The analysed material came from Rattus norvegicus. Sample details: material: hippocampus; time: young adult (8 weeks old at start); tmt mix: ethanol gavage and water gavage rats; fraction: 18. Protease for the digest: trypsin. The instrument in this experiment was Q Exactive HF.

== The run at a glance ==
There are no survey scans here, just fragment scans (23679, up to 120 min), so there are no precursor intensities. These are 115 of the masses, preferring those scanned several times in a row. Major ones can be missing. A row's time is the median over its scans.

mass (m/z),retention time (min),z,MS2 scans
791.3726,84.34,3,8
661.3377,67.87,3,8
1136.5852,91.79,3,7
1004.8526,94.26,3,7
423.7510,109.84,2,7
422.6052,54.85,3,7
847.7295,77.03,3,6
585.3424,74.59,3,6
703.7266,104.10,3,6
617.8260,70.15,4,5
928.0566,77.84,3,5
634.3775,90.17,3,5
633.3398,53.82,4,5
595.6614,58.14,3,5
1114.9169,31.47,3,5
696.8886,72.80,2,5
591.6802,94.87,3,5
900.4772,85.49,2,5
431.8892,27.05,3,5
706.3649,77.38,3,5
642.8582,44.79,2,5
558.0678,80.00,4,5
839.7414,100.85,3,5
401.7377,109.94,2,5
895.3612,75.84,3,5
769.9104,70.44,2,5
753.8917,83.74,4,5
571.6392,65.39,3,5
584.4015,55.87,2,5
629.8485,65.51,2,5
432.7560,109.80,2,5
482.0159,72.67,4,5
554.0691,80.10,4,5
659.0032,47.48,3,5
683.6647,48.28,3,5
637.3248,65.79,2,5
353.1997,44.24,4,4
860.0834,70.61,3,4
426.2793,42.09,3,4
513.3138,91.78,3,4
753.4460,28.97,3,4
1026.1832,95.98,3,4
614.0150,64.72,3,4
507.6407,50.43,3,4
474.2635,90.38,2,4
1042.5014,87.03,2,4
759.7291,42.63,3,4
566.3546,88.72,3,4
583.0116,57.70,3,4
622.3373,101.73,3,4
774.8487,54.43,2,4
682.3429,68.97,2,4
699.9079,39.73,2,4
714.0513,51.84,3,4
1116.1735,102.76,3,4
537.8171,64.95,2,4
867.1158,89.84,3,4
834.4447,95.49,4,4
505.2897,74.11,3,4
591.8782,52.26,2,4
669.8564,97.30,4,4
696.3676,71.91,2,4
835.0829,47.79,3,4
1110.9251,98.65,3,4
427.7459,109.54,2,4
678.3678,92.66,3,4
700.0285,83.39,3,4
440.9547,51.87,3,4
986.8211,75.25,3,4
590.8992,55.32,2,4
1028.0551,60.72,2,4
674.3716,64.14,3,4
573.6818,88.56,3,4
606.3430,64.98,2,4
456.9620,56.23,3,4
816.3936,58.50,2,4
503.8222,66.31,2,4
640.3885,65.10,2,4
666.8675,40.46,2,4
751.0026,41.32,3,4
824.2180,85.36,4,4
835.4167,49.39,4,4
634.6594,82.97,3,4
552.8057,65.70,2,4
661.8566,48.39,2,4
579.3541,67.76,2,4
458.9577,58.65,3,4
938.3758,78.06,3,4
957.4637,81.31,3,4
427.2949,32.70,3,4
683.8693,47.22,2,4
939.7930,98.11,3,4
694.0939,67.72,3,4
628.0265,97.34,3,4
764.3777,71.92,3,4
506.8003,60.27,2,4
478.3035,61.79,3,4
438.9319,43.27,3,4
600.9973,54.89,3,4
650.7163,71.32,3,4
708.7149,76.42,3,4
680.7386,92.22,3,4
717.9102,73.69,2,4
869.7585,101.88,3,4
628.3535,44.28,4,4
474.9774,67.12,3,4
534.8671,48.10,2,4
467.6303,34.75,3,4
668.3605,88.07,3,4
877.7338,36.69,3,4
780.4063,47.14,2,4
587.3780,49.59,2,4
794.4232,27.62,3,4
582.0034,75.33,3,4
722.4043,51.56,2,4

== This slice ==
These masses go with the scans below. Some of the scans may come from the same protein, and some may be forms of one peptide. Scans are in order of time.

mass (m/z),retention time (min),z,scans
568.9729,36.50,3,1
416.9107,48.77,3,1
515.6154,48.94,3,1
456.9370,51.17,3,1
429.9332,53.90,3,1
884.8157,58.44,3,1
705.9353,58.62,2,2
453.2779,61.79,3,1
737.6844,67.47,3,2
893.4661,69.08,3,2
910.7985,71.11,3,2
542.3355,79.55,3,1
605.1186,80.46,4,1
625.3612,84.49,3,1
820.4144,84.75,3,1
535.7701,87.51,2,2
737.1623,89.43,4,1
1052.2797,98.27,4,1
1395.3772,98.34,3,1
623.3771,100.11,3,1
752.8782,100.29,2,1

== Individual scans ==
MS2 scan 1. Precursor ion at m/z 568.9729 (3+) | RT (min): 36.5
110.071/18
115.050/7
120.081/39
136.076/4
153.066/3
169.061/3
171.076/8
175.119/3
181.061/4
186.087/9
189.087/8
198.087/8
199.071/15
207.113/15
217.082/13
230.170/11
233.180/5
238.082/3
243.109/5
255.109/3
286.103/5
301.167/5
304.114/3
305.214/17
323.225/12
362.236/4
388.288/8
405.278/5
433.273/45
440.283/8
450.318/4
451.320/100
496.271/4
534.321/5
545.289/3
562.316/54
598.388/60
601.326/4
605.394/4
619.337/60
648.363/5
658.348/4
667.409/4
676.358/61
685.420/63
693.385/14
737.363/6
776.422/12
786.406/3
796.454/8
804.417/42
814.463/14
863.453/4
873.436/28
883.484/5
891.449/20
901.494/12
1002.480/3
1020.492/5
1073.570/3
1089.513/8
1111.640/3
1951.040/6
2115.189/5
Peak identities: y1 +K(tmtpro) = 451.320, y2 +F = 598.388, y3 +S = 685.420, y4 +E = 814.463, y5 +S = 901.494, b1 +(tmtpro)-Q = 433.273, b2 +E = 562.316, b3 +G = 619.337, b4 +G = 676.358, b5 +Q = 804.417, b6 +S = 891.449, b7 +E = 1020.492, y3-H2O = 667.409, y4-H2O = 796.454, y5-H2O = 883.484, b2-NH3 = 545.289, b3-H2O = 601.326, b4-H2O = 658.348, b5-H2O = 786.406, b6-H2O = 873.436, b7-H2O = 1002.480, b8-H2O = 1089.513, a1 = 405.278, a2 = 534.321, a4 = 648.363, a5 = 776.422, a6 = 863.453, internal-GG = 115.050, internal-GQ = 186.087, internal-SE-CO = 189.087, internal-SE-H2O = 199.071, internal-SE = 217.082, internal-GGQ = 243.109, internal-SES-H2O = 286.103, internal-SES = 304.114, immonium F = 120.081, intact tag = 305.214
Peptide call: (tmtpro)-QEGGQSESFK(tmtpro)
Confidence: very high
Protein: Probable ATP-dependent RNA helicase DDX46 (Ddx46, Q62780)

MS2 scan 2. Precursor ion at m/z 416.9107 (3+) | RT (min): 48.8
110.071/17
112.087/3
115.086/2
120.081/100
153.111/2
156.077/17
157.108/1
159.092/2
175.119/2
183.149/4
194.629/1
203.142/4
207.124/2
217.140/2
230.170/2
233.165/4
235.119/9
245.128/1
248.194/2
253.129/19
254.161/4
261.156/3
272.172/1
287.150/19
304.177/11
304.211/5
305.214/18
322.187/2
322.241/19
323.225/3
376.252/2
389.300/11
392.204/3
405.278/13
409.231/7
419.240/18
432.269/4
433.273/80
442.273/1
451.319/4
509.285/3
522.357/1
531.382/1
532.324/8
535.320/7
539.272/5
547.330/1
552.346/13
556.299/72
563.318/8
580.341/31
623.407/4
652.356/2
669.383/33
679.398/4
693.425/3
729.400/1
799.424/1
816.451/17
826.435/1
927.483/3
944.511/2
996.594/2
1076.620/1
Peak identities: y1 +H = 156.077, y2 +P = 253.129, y3 +R = 409.231, y4 +F = 556.299, y5 +L = 669.383, y6 +F = 816.451, b1 +(tmtpro)-Q = 433.273, b2 +F = 580.341, b3 +L = 693.425, b5 +FR = 996.594, b6(2+) +P = 547.330, y2-H2O = 235.119, y3-NH3 = 392.204, y4-NH3 = 539.272, y5-NH3 = 652.356, y6-NH3 = 799.424, b2-NH3 = 563.318, b6-NH3 = 1076.620, a1 = 405.278, a2 = 552.346, internal-RP = 254.161, internal-FR = 304.177, immonium H = 110.071, immonium R-NH3 = 112.087, immonium F = 120.081, intact tag = 305.214
Peptide call: (tmtpro)-QFLFRPH
Confidence: very high
Protein: Ubiquitin-like modifier activating enzyme 6 (Uba6, A0ABK0LTY5)

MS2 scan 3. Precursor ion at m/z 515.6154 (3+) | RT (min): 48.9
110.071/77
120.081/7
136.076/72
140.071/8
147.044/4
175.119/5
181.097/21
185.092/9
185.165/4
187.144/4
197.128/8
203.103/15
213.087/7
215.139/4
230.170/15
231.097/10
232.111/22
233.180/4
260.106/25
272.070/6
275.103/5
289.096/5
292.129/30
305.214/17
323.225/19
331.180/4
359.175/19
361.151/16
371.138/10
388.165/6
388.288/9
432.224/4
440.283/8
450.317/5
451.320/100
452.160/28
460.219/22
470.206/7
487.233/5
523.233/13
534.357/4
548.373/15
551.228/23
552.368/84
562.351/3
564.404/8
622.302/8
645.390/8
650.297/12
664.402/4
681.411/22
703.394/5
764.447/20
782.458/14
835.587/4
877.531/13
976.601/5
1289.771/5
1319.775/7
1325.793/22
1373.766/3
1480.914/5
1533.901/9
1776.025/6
Peak identities: y1 +K(tmtpro) = 451.320, y2 +T = 552.368, y3 +E = 681.411, y4 +T = 782.458, b2 +YQ = 292.129, b3 +C(cam) = 452.160, b4 +V = 551.228, b5 +V = 650.297, y2-H2O = 534.357, y4-H2O = 764.447, y5-H2O = 877.531, y6-H2O = 976.601, b2-NH3 = 275.103, a4 = 523.233, a5 = 622.302, internal-LT-CO = 187.144, internal-LT-H2O = 197.128, internal-TE-CO = 203.103, internal-TE-H2O = 213.087, internal-LT = 215.139, internal-TE = 231.097, internal-C(cam)V-CO = 232.111, internal-C(cam)V = 260.106, internal-QC(cam) = 289.096, internal-C(cam)VV = 359.175, internal-QC(cam)V = 388.165, internal-QC(cam)VV = 487.233, immonium Y = 136.076, intact tag = 305.214
Peptide call: YQC(cam)VVLTETK(tmtpro)
Confidence: very high
Protein: Ubiquitin-like modifier activating enzyme 6 (Uba6, A0ABK0LTY5)

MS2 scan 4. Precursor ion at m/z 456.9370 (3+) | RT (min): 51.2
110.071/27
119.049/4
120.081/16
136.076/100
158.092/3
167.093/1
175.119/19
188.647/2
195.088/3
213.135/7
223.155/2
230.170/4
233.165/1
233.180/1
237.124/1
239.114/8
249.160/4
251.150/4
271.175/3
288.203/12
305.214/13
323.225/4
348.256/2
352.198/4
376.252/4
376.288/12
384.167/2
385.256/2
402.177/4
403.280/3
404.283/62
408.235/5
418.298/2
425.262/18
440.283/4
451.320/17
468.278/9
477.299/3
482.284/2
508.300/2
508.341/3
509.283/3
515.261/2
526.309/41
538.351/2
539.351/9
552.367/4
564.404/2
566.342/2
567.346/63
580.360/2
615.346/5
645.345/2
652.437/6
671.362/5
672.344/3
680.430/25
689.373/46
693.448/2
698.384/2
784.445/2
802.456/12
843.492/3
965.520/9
Peak identities: y1 +R = 175.119, y2 +L = 288.203, y3 +H = 425.262, y3(2+) = 213.135, y4 +T = 526.309, y5 +Y = 689.373, y6 +L = 802.456, y7 +Y = 965.520, b1 +(tmtpro)-V = 404.283, b2 +Y = 567.346, b3 +L = 680.430, b4 +Y = 843.492, y1-NH3 = 158.092, y2-NH3 = 271.175, y3-NH3 = 408.235, y4-H2O = 508.300, y4-NH3 = 509.283, y5-H2O = 671.362, y5-NH3 = 672.344, y6-H2O = 784.445, a1 = 376.288, a2 = 539.351, a3 = 652.437, internal-HL-CO = 223.155, internal-TH = 239.114, internal-HL = 251.150, internal-THL = 352.198, internal-YTH-H2O = 384.167, internal-YTH = 402.177, internal-LYTH = 515.261, immonium H = 110.071, immonium Y = 136.076, intact tag = 305.214
Peptide call: (tmtpro)-VYLYTHLR
Confidence: very high
Protein: SBF1/SBF2 domain-containing protein (6430548M08Rikl, A6IZL7)

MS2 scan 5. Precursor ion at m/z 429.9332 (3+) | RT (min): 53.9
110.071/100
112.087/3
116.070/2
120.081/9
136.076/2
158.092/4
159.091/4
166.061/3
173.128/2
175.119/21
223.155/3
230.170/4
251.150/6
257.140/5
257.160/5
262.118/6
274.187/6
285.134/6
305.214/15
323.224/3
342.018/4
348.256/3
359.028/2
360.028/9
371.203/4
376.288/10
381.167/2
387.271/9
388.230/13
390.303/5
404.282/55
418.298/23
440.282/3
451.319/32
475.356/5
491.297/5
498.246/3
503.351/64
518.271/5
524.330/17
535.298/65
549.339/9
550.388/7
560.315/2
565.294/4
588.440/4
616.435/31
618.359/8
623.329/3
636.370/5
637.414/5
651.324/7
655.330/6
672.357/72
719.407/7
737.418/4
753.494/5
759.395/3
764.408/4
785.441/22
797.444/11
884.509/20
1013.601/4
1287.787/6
Peak identities: y1 +R = 175.119, y2 +V = 274.187, y3 +N = 388.230, y4 +F = 535.298, y5 +H = 672.357, y6 +I = 785.441, y7 +V = 884.509, b1 +(tmtpro)-V = 404.282, b2 +V = 503.351, b3 +I = 616.435, b4 +H = 753.494, y1-NH3 = 158.092, y2-NH3 = 257.160, y3-NH3 = 371.203, y4-NH3 = 518.271, y5-NH3 = 655.330, a1 = 376.288, a2 = 475.356, a3 = 588.440, precursor = 1287.787, internal-IH-CO = 223.155, internal-IH = 251.150, internal-HF-CO = 257.140, internal-FN = 262.118, internal-HF = 285.134, internal-HFNV = 498.246, immonium H = 110.071, immonium R-NH3 = 112.087, immonium F = 120.081, intact tag = 305.214
Peptide call: (tmtpro)-VVIHFNVR
Confidence: very high
Protein: Pleckstrin homology domain-containing family B member 1 (Plekhb1, Q9WU68)
Apparently also in the isolation window: (tmtpro)-WC(cam)LHIVR/3 at m/z 429.92, with y3 = 387.271, y4 = 524.330, y5 = 637.414, b2 = 651.324, b3 = 764.408, y6 = 797.444

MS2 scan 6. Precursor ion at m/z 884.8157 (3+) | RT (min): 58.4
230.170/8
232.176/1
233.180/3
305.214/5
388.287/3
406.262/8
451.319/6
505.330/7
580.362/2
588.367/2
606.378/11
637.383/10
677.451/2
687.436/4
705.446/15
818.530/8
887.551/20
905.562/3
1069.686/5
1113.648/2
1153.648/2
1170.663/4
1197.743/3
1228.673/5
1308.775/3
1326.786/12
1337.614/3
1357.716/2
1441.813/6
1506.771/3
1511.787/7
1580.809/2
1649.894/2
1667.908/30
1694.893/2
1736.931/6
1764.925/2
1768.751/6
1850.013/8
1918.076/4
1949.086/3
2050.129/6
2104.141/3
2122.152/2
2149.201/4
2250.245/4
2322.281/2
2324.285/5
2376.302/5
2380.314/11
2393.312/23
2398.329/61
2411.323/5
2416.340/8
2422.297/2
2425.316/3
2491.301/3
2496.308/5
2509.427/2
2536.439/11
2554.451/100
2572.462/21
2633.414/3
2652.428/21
Peak identities: y1 +K(tmtpro) = 451.319, y2 +E = 580.362, y3 +G = 637.383, y4 +K(tmtpro) = 1069.686, y5 +Q = 1197.743, y6 +E = 1326.786, y7 +D = 1441.813, y9 +PE = 1667.908, b1 +(tmtpro)-T = 406.262, b2 +V = 505.330, b3 +T = 606.378, b4 +V = 705.446, b5 +I = 818.530, y6-H2O = 1308.775, y9-H2O = 1649.894, y10-H3PO4 = 1736.931, y11-H3PO4 = 1850.013, y12-H3PO4 = 1949.086, y13-H3PO4 = 2050.129, y14-H3PO4 = 2149.201, b3-H2O = 588.367, b4-H2O = 687.436, b6-H3PO4 = 887.551, b8-H3PO4 = 1113.648, b9-H3PO4 = 1228.673, b10-H3PO4 = 1357.716, b12-H3PO4 = 1918.076, b14-H3PO4 = 2104.141, a4 = 677.451, precursor = 2652.428, intact tag = 305.214
Peptide call: (tmtpro)-TVTVIS(ph)PEDEQK(tmtpro)GEK(tmtpro)
Confidence: very high
Protein: SBF1/SBF2 domain-containing protein (6430548M08Rikl, A6IZL7)

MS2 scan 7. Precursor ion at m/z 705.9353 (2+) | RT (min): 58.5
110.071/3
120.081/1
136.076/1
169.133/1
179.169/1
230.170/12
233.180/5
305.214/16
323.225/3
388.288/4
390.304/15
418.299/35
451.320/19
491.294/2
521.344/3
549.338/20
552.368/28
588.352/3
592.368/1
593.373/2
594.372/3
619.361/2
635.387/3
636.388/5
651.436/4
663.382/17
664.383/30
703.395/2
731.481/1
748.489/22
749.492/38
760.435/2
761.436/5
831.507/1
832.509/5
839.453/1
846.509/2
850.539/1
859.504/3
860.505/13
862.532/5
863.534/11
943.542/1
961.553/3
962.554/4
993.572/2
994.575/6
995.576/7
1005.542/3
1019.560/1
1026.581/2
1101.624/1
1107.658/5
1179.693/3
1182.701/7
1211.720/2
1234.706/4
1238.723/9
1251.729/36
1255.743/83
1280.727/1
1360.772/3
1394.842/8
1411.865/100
Peak identities: y1 +K(tmtpro) = 451.320, y2 +T = 552.368, y3 +V = 651.436, y4 +P = 748.489, y5 +N = 862.532, y6 +M = 993.572, b1 +(tmtpro)-L = 418.299, b2 +M = 549.338, b3 +N = 663.382, b4 +P = 760.435, b5 +V = 859.504, a1 = 390.304, a2 = 521.344, a3 = 635.387, a5 = 831.507, intact tag = 305.214
Peptide call: (tmtpro)-LMNPVTK(tmtpro)
Confidence: very high
Protein: Vesicular glutamate transporter 1 (Slc17a7, Q62634)

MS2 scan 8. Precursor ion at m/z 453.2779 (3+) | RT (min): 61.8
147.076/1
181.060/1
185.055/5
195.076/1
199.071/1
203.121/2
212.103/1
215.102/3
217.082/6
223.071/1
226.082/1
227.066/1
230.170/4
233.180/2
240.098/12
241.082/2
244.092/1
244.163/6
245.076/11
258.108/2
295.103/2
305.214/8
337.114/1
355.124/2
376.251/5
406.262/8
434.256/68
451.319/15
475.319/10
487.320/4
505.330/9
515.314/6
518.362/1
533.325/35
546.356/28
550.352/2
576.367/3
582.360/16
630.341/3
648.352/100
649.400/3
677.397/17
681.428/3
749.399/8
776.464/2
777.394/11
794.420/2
Peak identities: y1 +K(tmtpro) = 451.319, y2 +M = 582.360, y3 +V = 681.428, b1 +(tmtpro)-A = 376.251, b2 +V = 475.319, b3 +A = 546.356, b4 +M = 677.397, b5 +V = 776.464, a3 = 518.362, a4 = 649.400, intact tag = 305.214
Peptide call: (tmtpro)-AVAMVMK(tmtpro)
Confidence: very high
Protein: PEX5-related protein (Pex5l, Q925N3)

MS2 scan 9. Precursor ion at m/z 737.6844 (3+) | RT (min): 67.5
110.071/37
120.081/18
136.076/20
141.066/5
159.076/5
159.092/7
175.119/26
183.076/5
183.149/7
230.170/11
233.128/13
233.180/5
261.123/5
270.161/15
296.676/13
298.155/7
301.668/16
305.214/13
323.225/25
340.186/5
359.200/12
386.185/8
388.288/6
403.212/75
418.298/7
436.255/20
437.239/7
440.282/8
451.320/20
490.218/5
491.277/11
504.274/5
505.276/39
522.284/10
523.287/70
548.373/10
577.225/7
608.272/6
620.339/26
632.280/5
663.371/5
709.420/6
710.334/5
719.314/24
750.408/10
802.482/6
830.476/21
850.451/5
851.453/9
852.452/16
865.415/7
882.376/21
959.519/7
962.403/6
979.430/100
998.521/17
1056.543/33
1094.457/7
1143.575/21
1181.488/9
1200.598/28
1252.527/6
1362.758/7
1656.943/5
Peak identities: y1 +R = 175.119, y3 +PM = 403.212, y5 +ND = 632.280, y6 +S = 719.314, y7 +Y = 882.376, y8 +P = 979.430, y8(2+) = 490.218, y9 +D = 1094.457, y10 +S = 1181.488, y11 +A = 1252.527, b1 +(tmtpro)-M = 436.255, b2 +S = 523.287, b3 +P = 620.339, b5 +PL = 830.476, b6 +E = 959.519, y3-NH3 = 386.185, y8-NH3 = 962.403, b2-H2O = 505.276, a5 = 802.482, internal-AS-H2O = 141.066, internal-AS = 159.076, internal-PY-CO = 233.128, internal-PY = 261.123, internal-PLE = 340.186, internal-PPLE = 437.239, internal-PYSND = 577.225, immonium Y = 136.076, intact tag = 305.214
Peptide call: (tmtpro)-MSPPLEASDPYSNDPMR
Confidence: very high
Protein: Sulfite oxidase, mitochondrial (Suox, Q07116)

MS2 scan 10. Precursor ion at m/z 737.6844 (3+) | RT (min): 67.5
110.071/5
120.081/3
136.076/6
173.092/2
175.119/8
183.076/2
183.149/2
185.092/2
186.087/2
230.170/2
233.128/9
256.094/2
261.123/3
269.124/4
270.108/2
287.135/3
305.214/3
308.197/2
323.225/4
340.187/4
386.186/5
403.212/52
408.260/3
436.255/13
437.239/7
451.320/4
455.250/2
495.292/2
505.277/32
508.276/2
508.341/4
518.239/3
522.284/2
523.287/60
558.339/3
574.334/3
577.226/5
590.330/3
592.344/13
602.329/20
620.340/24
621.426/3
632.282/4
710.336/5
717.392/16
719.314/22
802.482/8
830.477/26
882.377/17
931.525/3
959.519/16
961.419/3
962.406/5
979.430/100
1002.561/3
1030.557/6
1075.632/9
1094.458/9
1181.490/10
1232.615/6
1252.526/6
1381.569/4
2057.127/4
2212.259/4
Same precursor as scan 9 and at about the same time. Shared peaks include scan 9's y3, y5, y6, y7, y8, y9, y10 and y11.
Peak identities: y1 +R = 175.119, y3 +PM = 403.212, y4 +D = 518.239, y5 +N = 632.282, y6 +S = 719.314, y7 +Y = 882.377, y8 +P = 979.430, y9 +D = 1094.458, y10 +S = 1181.490, y11 +A = 1252.526, y12 +E = 1381.569, b1 +(tmtpro)-M = 436.255, b2 +S = 523.287, b3 +P = 620.340, b4 +P = 717.392, b5 +L = 830.477, b6 +E = 959.519, b7 +A = 1030.557, b9 +SD = 1232.615, y3-NH3 = 386.186, y8-H2O = 961.419, y8-NH3 = 962.406, b2-H2O = 505.277, b3-H2O = 602.329, a1 = 408.260, a2 = 495.292, a3 = 592.344, a5 = 802.482, a6 = 931.525, a7 = 1002.561, internal-SP = 185.092, internal-PY-CO = 233.128, internal-PY = 261.123, internal-PPL = 308.197, internal-PLE = 340.187, internal-PPLE = 437.239, internal-PPLEA = 508.276, internal-PYSND = 577.226, immonium Y = 136.076, intact tag = 305.214
Peptide call: (tmtpro)-MSPPLEASDPYSNDPMR
Confidence: very high
Protein: Sulfite oxidase, mitochondrial (Suox, Q07116)

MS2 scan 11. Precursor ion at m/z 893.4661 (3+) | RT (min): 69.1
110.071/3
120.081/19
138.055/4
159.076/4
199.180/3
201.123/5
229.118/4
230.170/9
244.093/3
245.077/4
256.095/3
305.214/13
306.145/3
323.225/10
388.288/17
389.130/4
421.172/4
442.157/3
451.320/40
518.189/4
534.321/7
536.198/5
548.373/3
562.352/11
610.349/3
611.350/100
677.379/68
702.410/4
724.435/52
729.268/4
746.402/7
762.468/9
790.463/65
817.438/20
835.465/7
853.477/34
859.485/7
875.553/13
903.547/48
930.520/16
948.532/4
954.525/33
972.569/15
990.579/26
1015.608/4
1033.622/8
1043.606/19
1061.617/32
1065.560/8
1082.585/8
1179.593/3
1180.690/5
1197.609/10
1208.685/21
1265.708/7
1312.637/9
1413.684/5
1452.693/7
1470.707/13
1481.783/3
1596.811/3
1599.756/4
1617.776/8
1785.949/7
Peak identities: y1 +K(tmtpro) = 451.320, y2 +C(cam) = 611.350, y3 +I = 724.435, y4 +E = 853.477, y5 +T = 954.525, y6 +Q = 1082.585, y7 +D = 1197.609, y8 +D = 1312.637, y9 +T = 1413.684, y10 +G = 1470.707, y11 +F = 1617.776, b2 +K(tmtpro)E = 562.352, b3 +D = 677.379, b4 +L = 790.463, b5 +I = 903.547, b6 +S = 990.579, b7 +A = 1061.617, b8 +F = 1208.685, b9 +G = 1265.708, b11 +TD = 1481.783, b12 +D = 1596.811, y4-H2O = 835.465, y6-NH3 = 1065.560, y7-H2O = 1179.593, y10-H2O = 1452.693, y11-H2O = 1599.756, b6-H2O = 972.569, b7-H2O = 1043.606, a4 = 762.468, a5 = 875.553, a7 = 1033.622, a8 = 1180.690, internal-SA = 159.076, internal-IS = 201.123, internal-DL = 229.118, internal-DQ = 244.093, internal-ED = 245.077, internal-SAF = 306.145, internal-GTDD = 389.130, internal-FGTD = 421.172, immonium F = 120.081, intact tag = 305.214
Peptide call: K(tmtpro)EDLISAFGTDDQTEIC(cam)K(tmtpro)
Confidence: very high
Protein: Ribosome maturation protein SBDS (Sbds, Q5RK30)

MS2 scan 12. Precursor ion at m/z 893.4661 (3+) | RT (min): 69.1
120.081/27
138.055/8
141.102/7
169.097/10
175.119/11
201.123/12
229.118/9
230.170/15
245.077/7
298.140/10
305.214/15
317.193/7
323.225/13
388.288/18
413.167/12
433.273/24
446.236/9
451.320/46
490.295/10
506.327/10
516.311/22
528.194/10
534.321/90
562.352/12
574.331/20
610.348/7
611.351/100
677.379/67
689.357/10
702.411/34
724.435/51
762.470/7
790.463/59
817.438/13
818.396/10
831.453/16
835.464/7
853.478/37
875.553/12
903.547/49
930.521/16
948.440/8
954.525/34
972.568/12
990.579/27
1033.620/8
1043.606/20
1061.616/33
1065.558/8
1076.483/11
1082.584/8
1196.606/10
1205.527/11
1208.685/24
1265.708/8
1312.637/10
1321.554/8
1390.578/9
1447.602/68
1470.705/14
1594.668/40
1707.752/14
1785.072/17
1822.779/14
The same precursor as scan 11 and at about the same time. Shared peaks include scan 11's y1, y2, y3, y4, y5, y6, y8 and y10.
Peak identities: y1 +K(tmtpro) = 451.320, y2 +C(cam) = 611.351, y3 +I = 724.435, y4 +E = 853.478, y5 +T = 954.525, y6 +Q = 1082.584, y8 +DD = 1312.637, y10 +GT = 1470.705, b2 +K(tmtpro)E = 562.352, b3 +D = 677.379, b4 +L = 790.463, b5 +I = 903.547, b6 +S = 990.579, b7 +A = 1061.616, b8 +F = 1208.685, b9 +G = 1265.708, y4-H2O = 835.464, y6-NH3 = 1065.558, b6-H2O = 972.568, b7-H2O = 1043.606, a4 = 762.470, a5 = 875.553, a7 = 1033.620, internal-IS = 201.123, internal-DL = 229.118, internal-ED = 245.077, immonium F = 120.081, intact tag = 305.214
Peptide call: K(tmtpro)EDLISAFGTDDQTEIC(cam)K(tmtpro)
Confidence: very high
Protein: Ribosome maturation protein SBDS (Sbds, Q5RK30)

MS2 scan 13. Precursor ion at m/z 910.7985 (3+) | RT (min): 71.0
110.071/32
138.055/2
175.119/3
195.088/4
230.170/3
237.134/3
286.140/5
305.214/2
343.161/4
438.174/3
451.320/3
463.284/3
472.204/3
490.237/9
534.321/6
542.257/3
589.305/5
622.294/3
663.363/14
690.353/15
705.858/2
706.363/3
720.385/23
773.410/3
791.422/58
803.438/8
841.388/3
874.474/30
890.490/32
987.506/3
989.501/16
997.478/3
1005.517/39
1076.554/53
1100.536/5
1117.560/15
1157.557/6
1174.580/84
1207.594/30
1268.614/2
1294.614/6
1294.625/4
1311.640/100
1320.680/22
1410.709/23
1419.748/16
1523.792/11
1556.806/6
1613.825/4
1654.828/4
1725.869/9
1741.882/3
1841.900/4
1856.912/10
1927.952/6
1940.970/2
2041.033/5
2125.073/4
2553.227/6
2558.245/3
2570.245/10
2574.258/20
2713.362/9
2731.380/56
Peak identities: y1 +R = 175.119, y5 = 490.237, y6 +V = 589.305, y7 +T = 690.353, y8 +I = 803.438, y9 +A = 874.474, y10 +D = 989.501, y11 +Q = 1117.560, y12 +G = 1174.580, y13 +H = 1311.640, y14 +V = 1410.709, y14(2+) = 705.858, y15 +L = 1523.792, y16 +M = 1654.828, y17 +A = 1725.869, b2 +(tmtpro)-GT = 463.284, b3 +A = 534.321, b4 +E = 663.363, b5 +G = 720.385, b6 +A = 791.422, b7 +V = 890.490, b8 +D = 1005.517, b9 +A = 1076.554, b10 +M = 1207.594, b11 +L = 1320.680, b12 +V = 1419.748, b13 +H = 1556.806, b14 +G = 1613.825, b15 +Q = 1741.882, b16 +D = 1856.912, b17 +A = 1927.952, b18 +I = 2041.033, y11-NH3 = 1100.536, y12-NH3 = 1157.557, y13-NH3 = 1294.614, b6-H2O = 773.410, b8-H2O = 987.506, b19-NH3 = 2125.073, internal-HG = 195.088, internal-VH = 237.134, internal-AVD = 286.140, internal-GAVD = 343.161, internal-HGQD = 438.174, immonium H = 110.071, intact tag = 305.214, y14(2+) isotope = 706.363
Peptide call: (tmtpro)-GTAEGAVDAMLVHGQDAITVSNGGR
Confidence: very high
Protein: ER membrane protein complex subunit 1 (Emc1, A0A8I5ZYA8)

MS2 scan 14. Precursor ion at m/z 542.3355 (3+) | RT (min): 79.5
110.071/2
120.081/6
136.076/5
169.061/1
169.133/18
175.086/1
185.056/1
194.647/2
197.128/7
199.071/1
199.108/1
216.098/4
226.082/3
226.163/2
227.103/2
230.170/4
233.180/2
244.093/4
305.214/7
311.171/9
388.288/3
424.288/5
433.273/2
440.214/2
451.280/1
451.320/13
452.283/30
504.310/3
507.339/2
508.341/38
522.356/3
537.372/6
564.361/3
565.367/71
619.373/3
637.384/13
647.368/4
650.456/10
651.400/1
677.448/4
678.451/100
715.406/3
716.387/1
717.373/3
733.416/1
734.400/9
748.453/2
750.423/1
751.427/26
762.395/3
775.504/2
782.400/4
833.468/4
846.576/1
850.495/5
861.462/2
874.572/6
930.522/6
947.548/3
Peak identities: y1 +K(tmtpro) = 451.320, y1(2+) = 226.163, y2 +G = 508.341, y3 +E = 637.384, y4 +N = 751.427, y5 +V = 850.495, y6 +P = 947.548, b1 +(tmtpro)-F = 452.283, b2 +L = 565.367, b3 +L = 678.451, b4 +P = 775.504, b5 +V = 874.572, y3-H2O = 619.373, y4-H2O = 733.416, y4-NH3 = 734.400, y5-NH3 = 833.468, y6-NH3 = 930.522, a1 = 424.288, a2 = 537.372, a3 = 650.456, a5 = 846.576, internal-PV-CO = 169.133, internal-PV = 197.128, internal-NE-CO = 216.098, internal-NE-H2O = 226.082, internal-NE = 244.093, internal-PVN = 311.171, internal-PVNE = 440.214, immonium F = 120.081, intact tag = 305.214
Peptide call: (tmtpro)-FLLPVNEGK(tmtpro)
Confidence: very high
Protein: Ribosome maturation protein SBDS (Sbds, Q5RK30)

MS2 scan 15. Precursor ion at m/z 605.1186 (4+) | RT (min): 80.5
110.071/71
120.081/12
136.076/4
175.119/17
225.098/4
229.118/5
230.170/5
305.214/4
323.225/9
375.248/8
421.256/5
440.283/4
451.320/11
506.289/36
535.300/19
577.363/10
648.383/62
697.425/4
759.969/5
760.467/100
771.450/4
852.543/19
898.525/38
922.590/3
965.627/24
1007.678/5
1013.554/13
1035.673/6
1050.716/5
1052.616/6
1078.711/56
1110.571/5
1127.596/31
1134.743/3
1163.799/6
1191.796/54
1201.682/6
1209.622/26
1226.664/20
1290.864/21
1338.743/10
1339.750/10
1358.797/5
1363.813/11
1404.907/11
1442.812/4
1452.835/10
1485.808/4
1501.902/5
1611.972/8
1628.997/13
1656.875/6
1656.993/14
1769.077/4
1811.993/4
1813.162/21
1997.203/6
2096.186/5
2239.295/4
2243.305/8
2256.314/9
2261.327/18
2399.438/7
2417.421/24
Peak identities: y1 +R = 175.119, y3 +FV = 421.256, y4 +N = 535.300, y5 +L = 648.383, y7 +HL = 898.525, y8 +D = 1013.554, y9 +N = 1127.596, y10 +V = 1226.664, y11 +L = 1339.750, y12 +L = 1452.835, b2 +(tmtpro)-K(tmtpro)D = 852.543, b3 +I = 965.627, b4 +L = 1078.711, b5 +L = 1191.796, b6 +V = 1290.864, b7 +N = 1404.907, b8(2+) +D = 760.467, b9 +H = 1656.993, b12 +LLN = 1997.203, y9-NH3 = 1110.571, a4 = 1050.716, a5 = 1163.799, a9 = 1628.997, internal-DI = 229.118, immonium H = 110.071, immonium F = 120.081, intact tag = 305.214
Peptide call: (tmtpro)-K(tmtpro)DILLVNDHLLNFVR
Confidence: very high
Protein: Sister chromatid cohesion protein PDS5 homolog B (Pds5b, Q6TRW4)

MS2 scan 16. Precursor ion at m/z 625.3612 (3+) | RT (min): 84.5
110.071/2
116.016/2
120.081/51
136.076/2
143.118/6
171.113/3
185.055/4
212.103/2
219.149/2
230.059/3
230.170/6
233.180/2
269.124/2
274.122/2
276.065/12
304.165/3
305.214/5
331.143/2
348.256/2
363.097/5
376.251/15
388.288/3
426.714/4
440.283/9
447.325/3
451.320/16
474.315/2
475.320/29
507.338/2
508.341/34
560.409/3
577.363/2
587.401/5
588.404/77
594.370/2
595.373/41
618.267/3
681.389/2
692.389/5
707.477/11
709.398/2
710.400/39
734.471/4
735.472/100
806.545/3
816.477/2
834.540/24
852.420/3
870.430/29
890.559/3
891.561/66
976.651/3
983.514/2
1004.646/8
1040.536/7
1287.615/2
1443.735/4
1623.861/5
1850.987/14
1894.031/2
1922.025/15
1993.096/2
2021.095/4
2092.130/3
Peak identities: y1 +K(tmtpro) = 451.320, y2 +G = 508.341, y3 +S = 595.373, y4 +D = 710.400, y5 +C(cam) = 870.430, y6 +L = 983.514, y7 +G = 1040.536, b1 +(tmtpro)-A = 376.251, b2 +V = 475.320, b3 +L = 588.404, b4 +F = 735.472, b5 +V = 834.540, b6 +G = 891.561, b7 +L = 1004.646, y3-H2O = 577.363, y4-H2O = 692.389, y5-H2O = 852.420, y5-H2O(2+) = 426.714, a1 = 348.256, a2 = 447.325, a3 = 560.409, a4 = 707.477, a5 = 806.545, a7 = 976.651, internal-GL-CO = 143.118, internal-GL = 171.113, internal-LC(cam) = 274.122, internal-C(cam)D = 276.065, internal-FVG = 304.165, internal-GLC(cam) = 331.143, internal-C(cam)DS = 363.097, immonium F = 120.081, intact tag = 305.214
Peptide call: (tmtpro)-AVLFVGLC(cam)DSGK(tmtpro)
Confidence: very high
Protein: Signal recognition particle receptor subunit beta (Q7TP24)

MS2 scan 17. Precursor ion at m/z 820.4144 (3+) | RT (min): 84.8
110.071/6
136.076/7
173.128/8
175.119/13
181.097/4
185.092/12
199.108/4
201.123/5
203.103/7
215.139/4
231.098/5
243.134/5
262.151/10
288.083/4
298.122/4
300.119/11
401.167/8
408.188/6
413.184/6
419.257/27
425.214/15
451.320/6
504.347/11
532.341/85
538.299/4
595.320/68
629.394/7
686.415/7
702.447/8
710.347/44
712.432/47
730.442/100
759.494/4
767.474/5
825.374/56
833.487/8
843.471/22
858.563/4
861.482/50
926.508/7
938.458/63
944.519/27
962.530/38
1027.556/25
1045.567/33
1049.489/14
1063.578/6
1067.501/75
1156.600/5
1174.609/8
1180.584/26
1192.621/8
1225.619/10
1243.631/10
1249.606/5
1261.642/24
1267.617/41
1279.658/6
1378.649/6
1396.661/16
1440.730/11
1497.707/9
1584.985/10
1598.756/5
Peak identities: y1 +R = 175.119, y2 +S = 262.151, y3 +Y = 425.214, y4 +L = 538.299, y5 +G = 595.320, y6 +D = 710.347, y7 +D = 825.374, y8 +I = 938.458, y9 +E = 1067.501, y10 +L = 1180.584, y11 +S = 1267.617, y12 +E = 1396.661, y13 +T = 1497.707, y14 +T = 1598.756, b1 +(tmtpro)-N = 419.257, b2 +L = 532.341, b3 +P = 629.394, b4 +T = 730.442, b5 +M = 861.482, b6 +T = 962.530, b7 +T = 1063.578, b8 +E = 1192.621, b9 +S = 1279.658, y3-NH3 = 408.188, y9-H2O = 1049.489, y11-H2O = 1249.606, y12-H2O = 1378.649, b4-H2O = 712.432, b5-H2O = 843.471, b6-H2O = 944.519, b7-H2O = 1045.567, b8-H2O = 1174.609, b9-H2O = 1261.642, a2 = 504.347, a4 = 702.447, a5 = 833.487, internal-SL-CO = 173.128, internal-PT-H2O = 181.097, internal-TT-H2O = 185.092, internal-PT = 199.108, internal-SL = 201.123, internal-TT = 203.103, internal-LE-CO = 215.139, internal-TE = 231.098, internal-LE = 243.134, internal-DDG = 288.083, internal-IDDG = 401.167, immonium Y = 136.076
Peptide call: (tmtpro)-NLPTMTTESLEIDDGLYSR
Confidence: very high
Protein: Ubiquitin-like modifier activating enzyme 6 (Uba6, A0ABK0LTY5)

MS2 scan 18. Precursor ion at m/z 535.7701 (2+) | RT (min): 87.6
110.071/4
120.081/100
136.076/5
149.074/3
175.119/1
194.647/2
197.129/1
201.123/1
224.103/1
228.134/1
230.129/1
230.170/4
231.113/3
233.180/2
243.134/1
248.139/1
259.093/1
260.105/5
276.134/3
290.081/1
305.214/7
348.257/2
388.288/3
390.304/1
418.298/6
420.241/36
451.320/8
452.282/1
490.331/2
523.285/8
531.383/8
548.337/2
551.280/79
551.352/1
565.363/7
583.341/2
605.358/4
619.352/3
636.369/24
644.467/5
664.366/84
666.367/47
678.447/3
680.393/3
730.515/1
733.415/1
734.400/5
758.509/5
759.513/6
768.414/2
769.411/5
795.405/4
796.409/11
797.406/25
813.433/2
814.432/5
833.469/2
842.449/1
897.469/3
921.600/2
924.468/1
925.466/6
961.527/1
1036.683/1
Peak identities: -
Peptide call: unknown

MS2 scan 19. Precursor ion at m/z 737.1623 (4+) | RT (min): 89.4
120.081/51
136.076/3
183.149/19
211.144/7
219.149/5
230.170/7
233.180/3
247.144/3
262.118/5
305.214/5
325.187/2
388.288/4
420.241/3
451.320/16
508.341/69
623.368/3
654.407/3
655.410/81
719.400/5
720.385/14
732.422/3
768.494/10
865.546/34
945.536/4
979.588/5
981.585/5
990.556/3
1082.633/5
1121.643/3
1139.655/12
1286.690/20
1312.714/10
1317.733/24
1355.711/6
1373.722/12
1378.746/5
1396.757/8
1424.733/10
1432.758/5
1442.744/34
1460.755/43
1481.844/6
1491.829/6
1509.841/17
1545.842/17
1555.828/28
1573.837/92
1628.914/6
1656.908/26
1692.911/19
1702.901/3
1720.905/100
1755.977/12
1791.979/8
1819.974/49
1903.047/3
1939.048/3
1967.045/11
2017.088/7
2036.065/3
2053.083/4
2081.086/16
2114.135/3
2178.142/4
Peak identities: y1 +K(tmtpro) = 451.320, y2 +G = 508.341, y3 +F = 655.410, y4 +I = 768.494, y5 +P = 865.546, y6 +N = 979.588, b1 +(tmtpro)-D = 420.241, b3 +K(tmtpro)E = 981.585, b4 +T = 1082.633, b5 +G = 1139.655, b6 +M(ox) = 1286.690, b7 +S = 1373.722, b8 +S = 1460.755, b9 +L = 1573.837, b10 +F = 1720.905, b11 +V = 1819.974, b12 +F = 1967.045, b13 +N = 2081.086, b14 +P = 2178.142, b5-H2O = 1121.643, b7-H2O = 1355.711, b8-CH4SO = 1396.757, b8-H2O = 1442.744, b9-CH4SO = 1509.841, b9-H2O = 1555.828, b10-CH4SO = 1656.908, b10-H2O = 1702.901, b11-CH4SO = 1755.977, b12-CH4SO = 1903.047, b13-CH4SO = 2017.088, b14-CH4SO = 2114.135, a8 = 1432.758, a9 = 1545.842, a10 = 1692.911, a11 = 1791.979, a12 = 1939.048, a13 = 2053.083, internal-PI-CO = 183.149, internal-PI = 211.144, internal-FV-CO = 219.149, internal-FV = 247.144, internal-FN = 262.118, internal-NPI = 325.187, immonium F = 120.081, intact tag = 305.214
Peptide call: (tmtpro)-DK(tmtpro)ETGM(ox)SSLFVFNPIFGK(tmtpro)
Confidence: very high
Protein: ER membrane protein complex subunit 1 (Emc1, A0A8I5ZYA8)

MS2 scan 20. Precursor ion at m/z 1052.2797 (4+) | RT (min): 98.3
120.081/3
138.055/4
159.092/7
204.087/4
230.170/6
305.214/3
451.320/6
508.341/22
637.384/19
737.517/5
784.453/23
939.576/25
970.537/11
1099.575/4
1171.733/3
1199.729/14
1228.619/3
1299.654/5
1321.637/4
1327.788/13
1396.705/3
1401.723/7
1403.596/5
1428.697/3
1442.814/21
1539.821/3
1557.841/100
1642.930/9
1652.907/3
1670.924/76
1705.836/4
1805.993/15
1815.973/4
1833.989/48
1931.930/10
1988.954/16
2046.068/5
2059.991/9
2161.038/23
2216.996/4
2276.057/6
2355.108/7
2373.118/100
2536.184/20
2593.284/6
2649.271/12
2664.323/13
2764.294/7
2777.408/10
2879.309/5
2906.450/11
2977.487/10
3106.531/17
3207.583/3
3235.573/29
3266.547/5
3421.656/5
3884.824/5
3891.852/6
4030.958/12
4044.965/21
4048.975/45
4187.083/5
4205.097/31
Peak identities: y1 +K(tmtpro) = 451.320, y2 +G = 508.341, y3 +E = 637.384, y4 +F = 784.453, y5 +W = 970.537, y6 +E = 1099.575, y7 +E = 1228.619, y8 +A = 1299.654, y12 = 1705.836, y14 +PE = 1931.930, y15 +G = 1988.954, y16 +A = 2059.991, y17 +T = 2161.038, y18 +D = 2276.057, y19 +P = 2373.118, y20 +Y = 2536.184, y21 +L = 2649.271, y22 +D = 2764.294, y23 +D = 2879.309, b1 +(tmtpro)-K(tmtpro) = 737.517, b3 +SD = 939.576, b5 +LF = 1199.729, b6 +Q = 1327.788, b7 +D = 1442.814, b8 +D = 1557.841, b9 +L = 1670.924, b10 +Y = 1833.989, b12 +PD = 2046.068, y19-H2O = 2355.108, b8-H2O = 1539.821, b9-H2O = 1652.907, b10-H2O = 1815.973, a5 = 1171.733, a9 = 1642.930, a10 = 1805.993, immonium F = 120.081, immonium W = 159.092, intact tag = 305.214
Peptide call: (tmtpro)-K(tmtpro)SDLFQDDLYPDTAGPEAALEAEEWFEGK(tmtpro) + a sodium ion in place of a proton (+21.982 Da) (site open)
Confidence: high
Protein: Coronin (Coro1c, A6J220)

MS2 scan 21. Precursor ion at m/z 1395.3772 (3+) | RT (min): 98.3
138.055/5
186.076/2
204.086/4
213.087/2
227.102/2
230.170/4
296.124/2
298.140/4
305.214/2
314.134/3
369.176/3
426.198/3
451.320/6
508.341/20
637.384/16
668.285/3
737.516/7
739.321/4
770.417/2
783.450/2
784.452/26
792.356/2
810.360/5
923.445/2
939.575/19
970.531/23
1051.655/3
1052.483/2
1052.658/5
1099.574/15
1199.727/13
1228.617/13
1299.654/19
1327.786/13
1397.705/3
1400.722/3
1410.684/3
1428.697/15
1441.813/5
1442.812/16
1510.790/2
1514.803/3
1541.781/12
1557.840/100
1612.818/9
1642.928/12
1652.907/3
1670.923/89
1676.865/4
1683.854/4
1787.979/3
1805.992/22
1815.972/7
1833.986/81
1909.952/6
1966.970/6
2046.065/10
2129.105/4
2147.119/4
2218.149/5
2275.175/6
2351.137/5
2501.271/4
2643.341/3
Against scan 20, the neutral mass is about 21.98 Da lighter. Shared peaks include scan 20's y1, y2, y3, y4, y5, y6, y7 and y8. Moved by the same mass: that scan's y12 to 1683.854, y14 to 1909.952, y15 to 1966.970, y19 to 2351.137.
Peak identities: y1 +K(tmtpro) = 451.320, y2 +G = 508.341, y3 +E = 637.384, y4 +F = 784.452, y5 +W = 970.531, y6 +E = 1099.574, y7 +E = 1228.617, y8 +A = 1299.654, y9 +E = 1428.697, y10 +L = 1541.781, y11 +A = 1612.818, y12 +A = 1683.854, y14 +PE = 1909.952, y15 +G = 1966.970, y19 = 2351.137, b1 +(tmtpro)-K(tmtpro) = 737.516, b3 +SD = 939.575, b4 +L = 1052.658, b5 +F = 1199.727, b6 +Q = 1327.786, b7 +D = 1442.812, b8 +D = 1557.840, b9 +L = 1670.923, b10 +Y = 1833.986, b12 +PD = 2046.065, b13 +T = 2147.119, b14 +A = 2218.149, b15 +G = 2275.175, b17 +PE = 2501.271, b19 +AA = 2643.341, y9-H2O = 1410.684, b8-H2O(2+) = 770.417, b9-H2O = 1652.907, b10-H2O = 1815.972, b13-H2O = 2129.105, a9 = 1642.928, a10 = 1805.992, internal-PD = 213.087, internal-PE = 227.102, internal-PDT-H2O = 296.124, internal-PEA = 298.140, internal-PDT = 314.134, internal-PEAA = 369.176, intact tag = 305.214
Peptide call: (tmtpro)-K(tmtpro)SDLFQDDLYPDTAGPEAALEAEEWFEGK(tmtpro)
Confidence: very high
Protein: Coronin (Coro1c, A6J220)

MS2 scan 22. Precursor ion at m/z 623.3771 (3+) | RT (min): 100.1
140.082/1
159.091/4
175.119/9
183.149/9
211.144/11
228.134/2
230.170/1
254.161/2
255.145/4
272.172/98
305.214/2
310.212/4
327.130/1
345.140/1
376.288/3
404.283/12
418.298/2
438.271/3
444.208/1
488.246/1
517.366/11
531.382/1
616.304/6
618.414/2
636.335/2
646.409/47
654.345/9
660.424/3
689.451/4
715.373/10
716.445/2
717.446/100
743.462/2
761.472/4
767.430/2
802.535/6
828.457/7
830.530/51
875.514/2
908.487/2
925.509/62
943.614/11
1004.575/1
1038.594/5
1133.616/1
Peak identities: y1 +R = 175.119, y2 +P = 272.172, y4 +TD = 488.246, y5 +Q = 616.304, y6 +V = 715.373, y7 +L = 828.457, y8 +P = 925.509, y9 +L = 1038.594, b1 +(tmtpro)-V = 404.283, b2 +L = 517.366, b3 +E = 646.409, b4 +A = 717.446, b5 +I = 830.530, b6 +L = 943.614, y2-H2O = 254.161, y2-NH3 = 255.145, y8-NH3 = 908.487, a1 = 376.288, a3 = 618.414, a4 = 689.451, a5 = 802.535, internal-LP-CO = 183.149, internal-LP = 211.144, internal-VQ = 228.134, internal-PLV = 310.212, internal-QTD-H2O = 327.130, internal-QTD = 345.140, internal-PLVQ = 438.271, internal-VQTD = 444.208, internal-PLVQTD = 654.345, intact tag = 305.214
Peptide call: (tmtpro)-VLEAILPLVQTDPR
Confidence: very high
Protein: CRK SH3-binding GNRP (Rapgef1, F1M8L9)

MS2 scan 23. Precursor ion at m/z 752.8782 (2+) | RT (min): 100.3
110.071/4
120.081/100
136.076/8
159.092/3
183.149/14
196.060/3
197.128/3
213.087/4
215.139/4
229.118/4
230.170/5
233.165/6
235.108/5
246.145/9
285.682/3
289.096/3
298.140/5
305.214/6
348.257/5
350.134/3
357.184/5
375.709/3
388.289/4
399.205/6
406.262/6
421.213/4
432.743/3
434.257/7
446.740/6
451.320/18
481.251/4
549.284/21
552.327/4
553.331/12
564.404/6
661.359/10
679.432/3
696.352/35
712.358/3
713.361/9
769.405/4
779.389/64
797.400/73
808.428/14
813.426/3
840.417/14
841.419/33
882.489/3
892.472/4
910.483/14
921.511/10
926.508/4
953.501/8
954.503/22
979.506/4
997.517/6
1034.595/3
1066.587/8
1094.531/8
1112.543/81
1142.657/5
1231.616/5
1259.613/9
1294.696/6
Peak identities: y2 +IN = 246.145, b1 +(tmtpro)-E = 434.257, b2 +D = 549.284, b3 +F = 696.352, b4 +T = 797.400, b5 +L = 910.483, b6 +S = 997.517, b7 +D = 1112.543, b8 +F = 1259.613, y2-NH3 = 229.118, b4-H2O = 779.389, b5-H2O = 892.472, b6-H2O = 979.506, b7-H2O = 1094.531, a1 = 406.262, a4 = 769.405, a5 = 882.489, a8 = 1231.616, internal-TL-H2O = 197.128, internal-TL = 215.139, internal-SDF = 350.134, immonium F = 120.081, intact tag = 305.214
Peptide call: (tmtpro)-EDFTLSDFIN
Confidence: very high
Protein: Ubiquitin-like modifier activating enzyme 6 (Uba6, A0ABK0LTY5)

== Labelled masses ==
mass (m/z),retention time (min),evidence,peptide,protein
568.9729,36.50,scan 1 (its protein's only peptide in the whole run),(tmtpro)-QEGGQSESFK(tmtpro),Ddx46 (rests on one peptide)
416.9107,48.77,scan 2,(tmtpro)-QFLFRPH,Uba6
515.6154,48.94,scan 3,YQC(cam)VVLTETK(tmtpro),Uba6
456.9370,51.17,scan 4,(tmtpro)-VYLYTHLR,SBF1/SBF2 domain-containing protein (A6IZL7)
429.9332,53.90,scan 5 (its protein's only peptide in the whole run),(tmtpro)-VVIHFNVR,Plekhb1 (rests on one peptide)
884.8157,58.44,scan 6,(tmtpro)-TVTVIS(ph)PEDEQK(tmtpro)GEK(tmtpro),SBF1/SBF2 domain-containing protein (A6IZL7)
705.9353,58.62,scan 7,(tmtpro)-LMNPVTK(tmtpro),Slc17a7
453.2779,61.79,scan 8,(tmtpro)-AVAMVMK(tmtpro),Pex5l
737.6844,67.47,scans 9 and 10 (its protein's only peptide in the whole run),(tmtpro)-MSPPLEASDPYSNDPMR,Suox (rests on one peptide)
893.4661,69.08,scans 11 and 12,K(tmtpro)EDLISAFGTDDQTEIC(cam)K(tmtpro),Sbds
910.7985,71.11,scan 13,(tmtpro)-GTAEGAVDAMLVHGQDAITVSNGGR,Emc1
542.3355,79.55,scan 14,(tmtpro)-FLLPVNEGK(tmtpro),Sbds
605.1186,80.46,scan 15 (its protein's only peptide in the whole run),(tmtpro)-K(tmtpro)DILLVNDHLLNFVR,Pds5b (rests on one peptide)
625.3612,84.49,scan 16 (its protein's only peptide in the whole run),(tmtpro)-AVLFVGLC(cam)DSGK(tmtpro),Signal recognition particle receptor subunit beta (Q7TP24) (rests on one peptide)
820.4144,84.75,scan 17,(tmtpro)-NLPTMTTESLEIDDGLYSR,Uba6
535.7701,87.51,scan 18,not assigned,-
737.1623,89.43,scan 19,(tmtpro)-DK(tmtpro)ETGM(ox)SSLFVFNPIFGK(tmtpro),Emc1
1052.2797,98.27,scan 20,(tmtpro)-K(tmtpro)SDLFQDDLYPDTAGPEAALEAEEWFEGK(tmtpro) with a sodium ion in place of a proton (+21.982 Da) (unlocalised),Coro1c
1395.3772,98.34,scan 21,(tmtpro)-K(tmtpro)SDLFQDDLYPDTAGPEAALEAEEWFEGK(tmtpro),Coro1c
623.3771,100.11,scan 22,(tmtpro)-VLEAILPLVQTDPR,Rapgef1
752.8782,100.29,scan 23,(tmtpro)-EDFTLSDFIN,Uba6

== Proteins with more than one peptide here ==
- Scans 2, 3, 17 and 23: 4 peptides of Ubiquitin-like modifier activating enzyme 6 (Uba6, A0ABK0LTY5). These scans cover residues 292-310, 418-427, 773-779 and 1228-1237 of its 1317 residues.
- Scans 4 and 6: 2 peptides of SBF1/SBF2 domain-containing protein (6430548M08Rikl, A6IZL7). These scans cover residues 270-292 of its 407 residues.
- Scans 11, 12 and 14: 2 peptides of Ribosome maturation protein SBDS (Sbds, Q5RK30). These scans cover residues 68-85 and 176-184 of its 250 residues.
- Scans 13 and 19: 2 peptides of ER membrane protein complex subunit 1 (Emc1, A0A8I5ZYA8). These scans cover residues 81-105 and 596-613 of its 996 residues.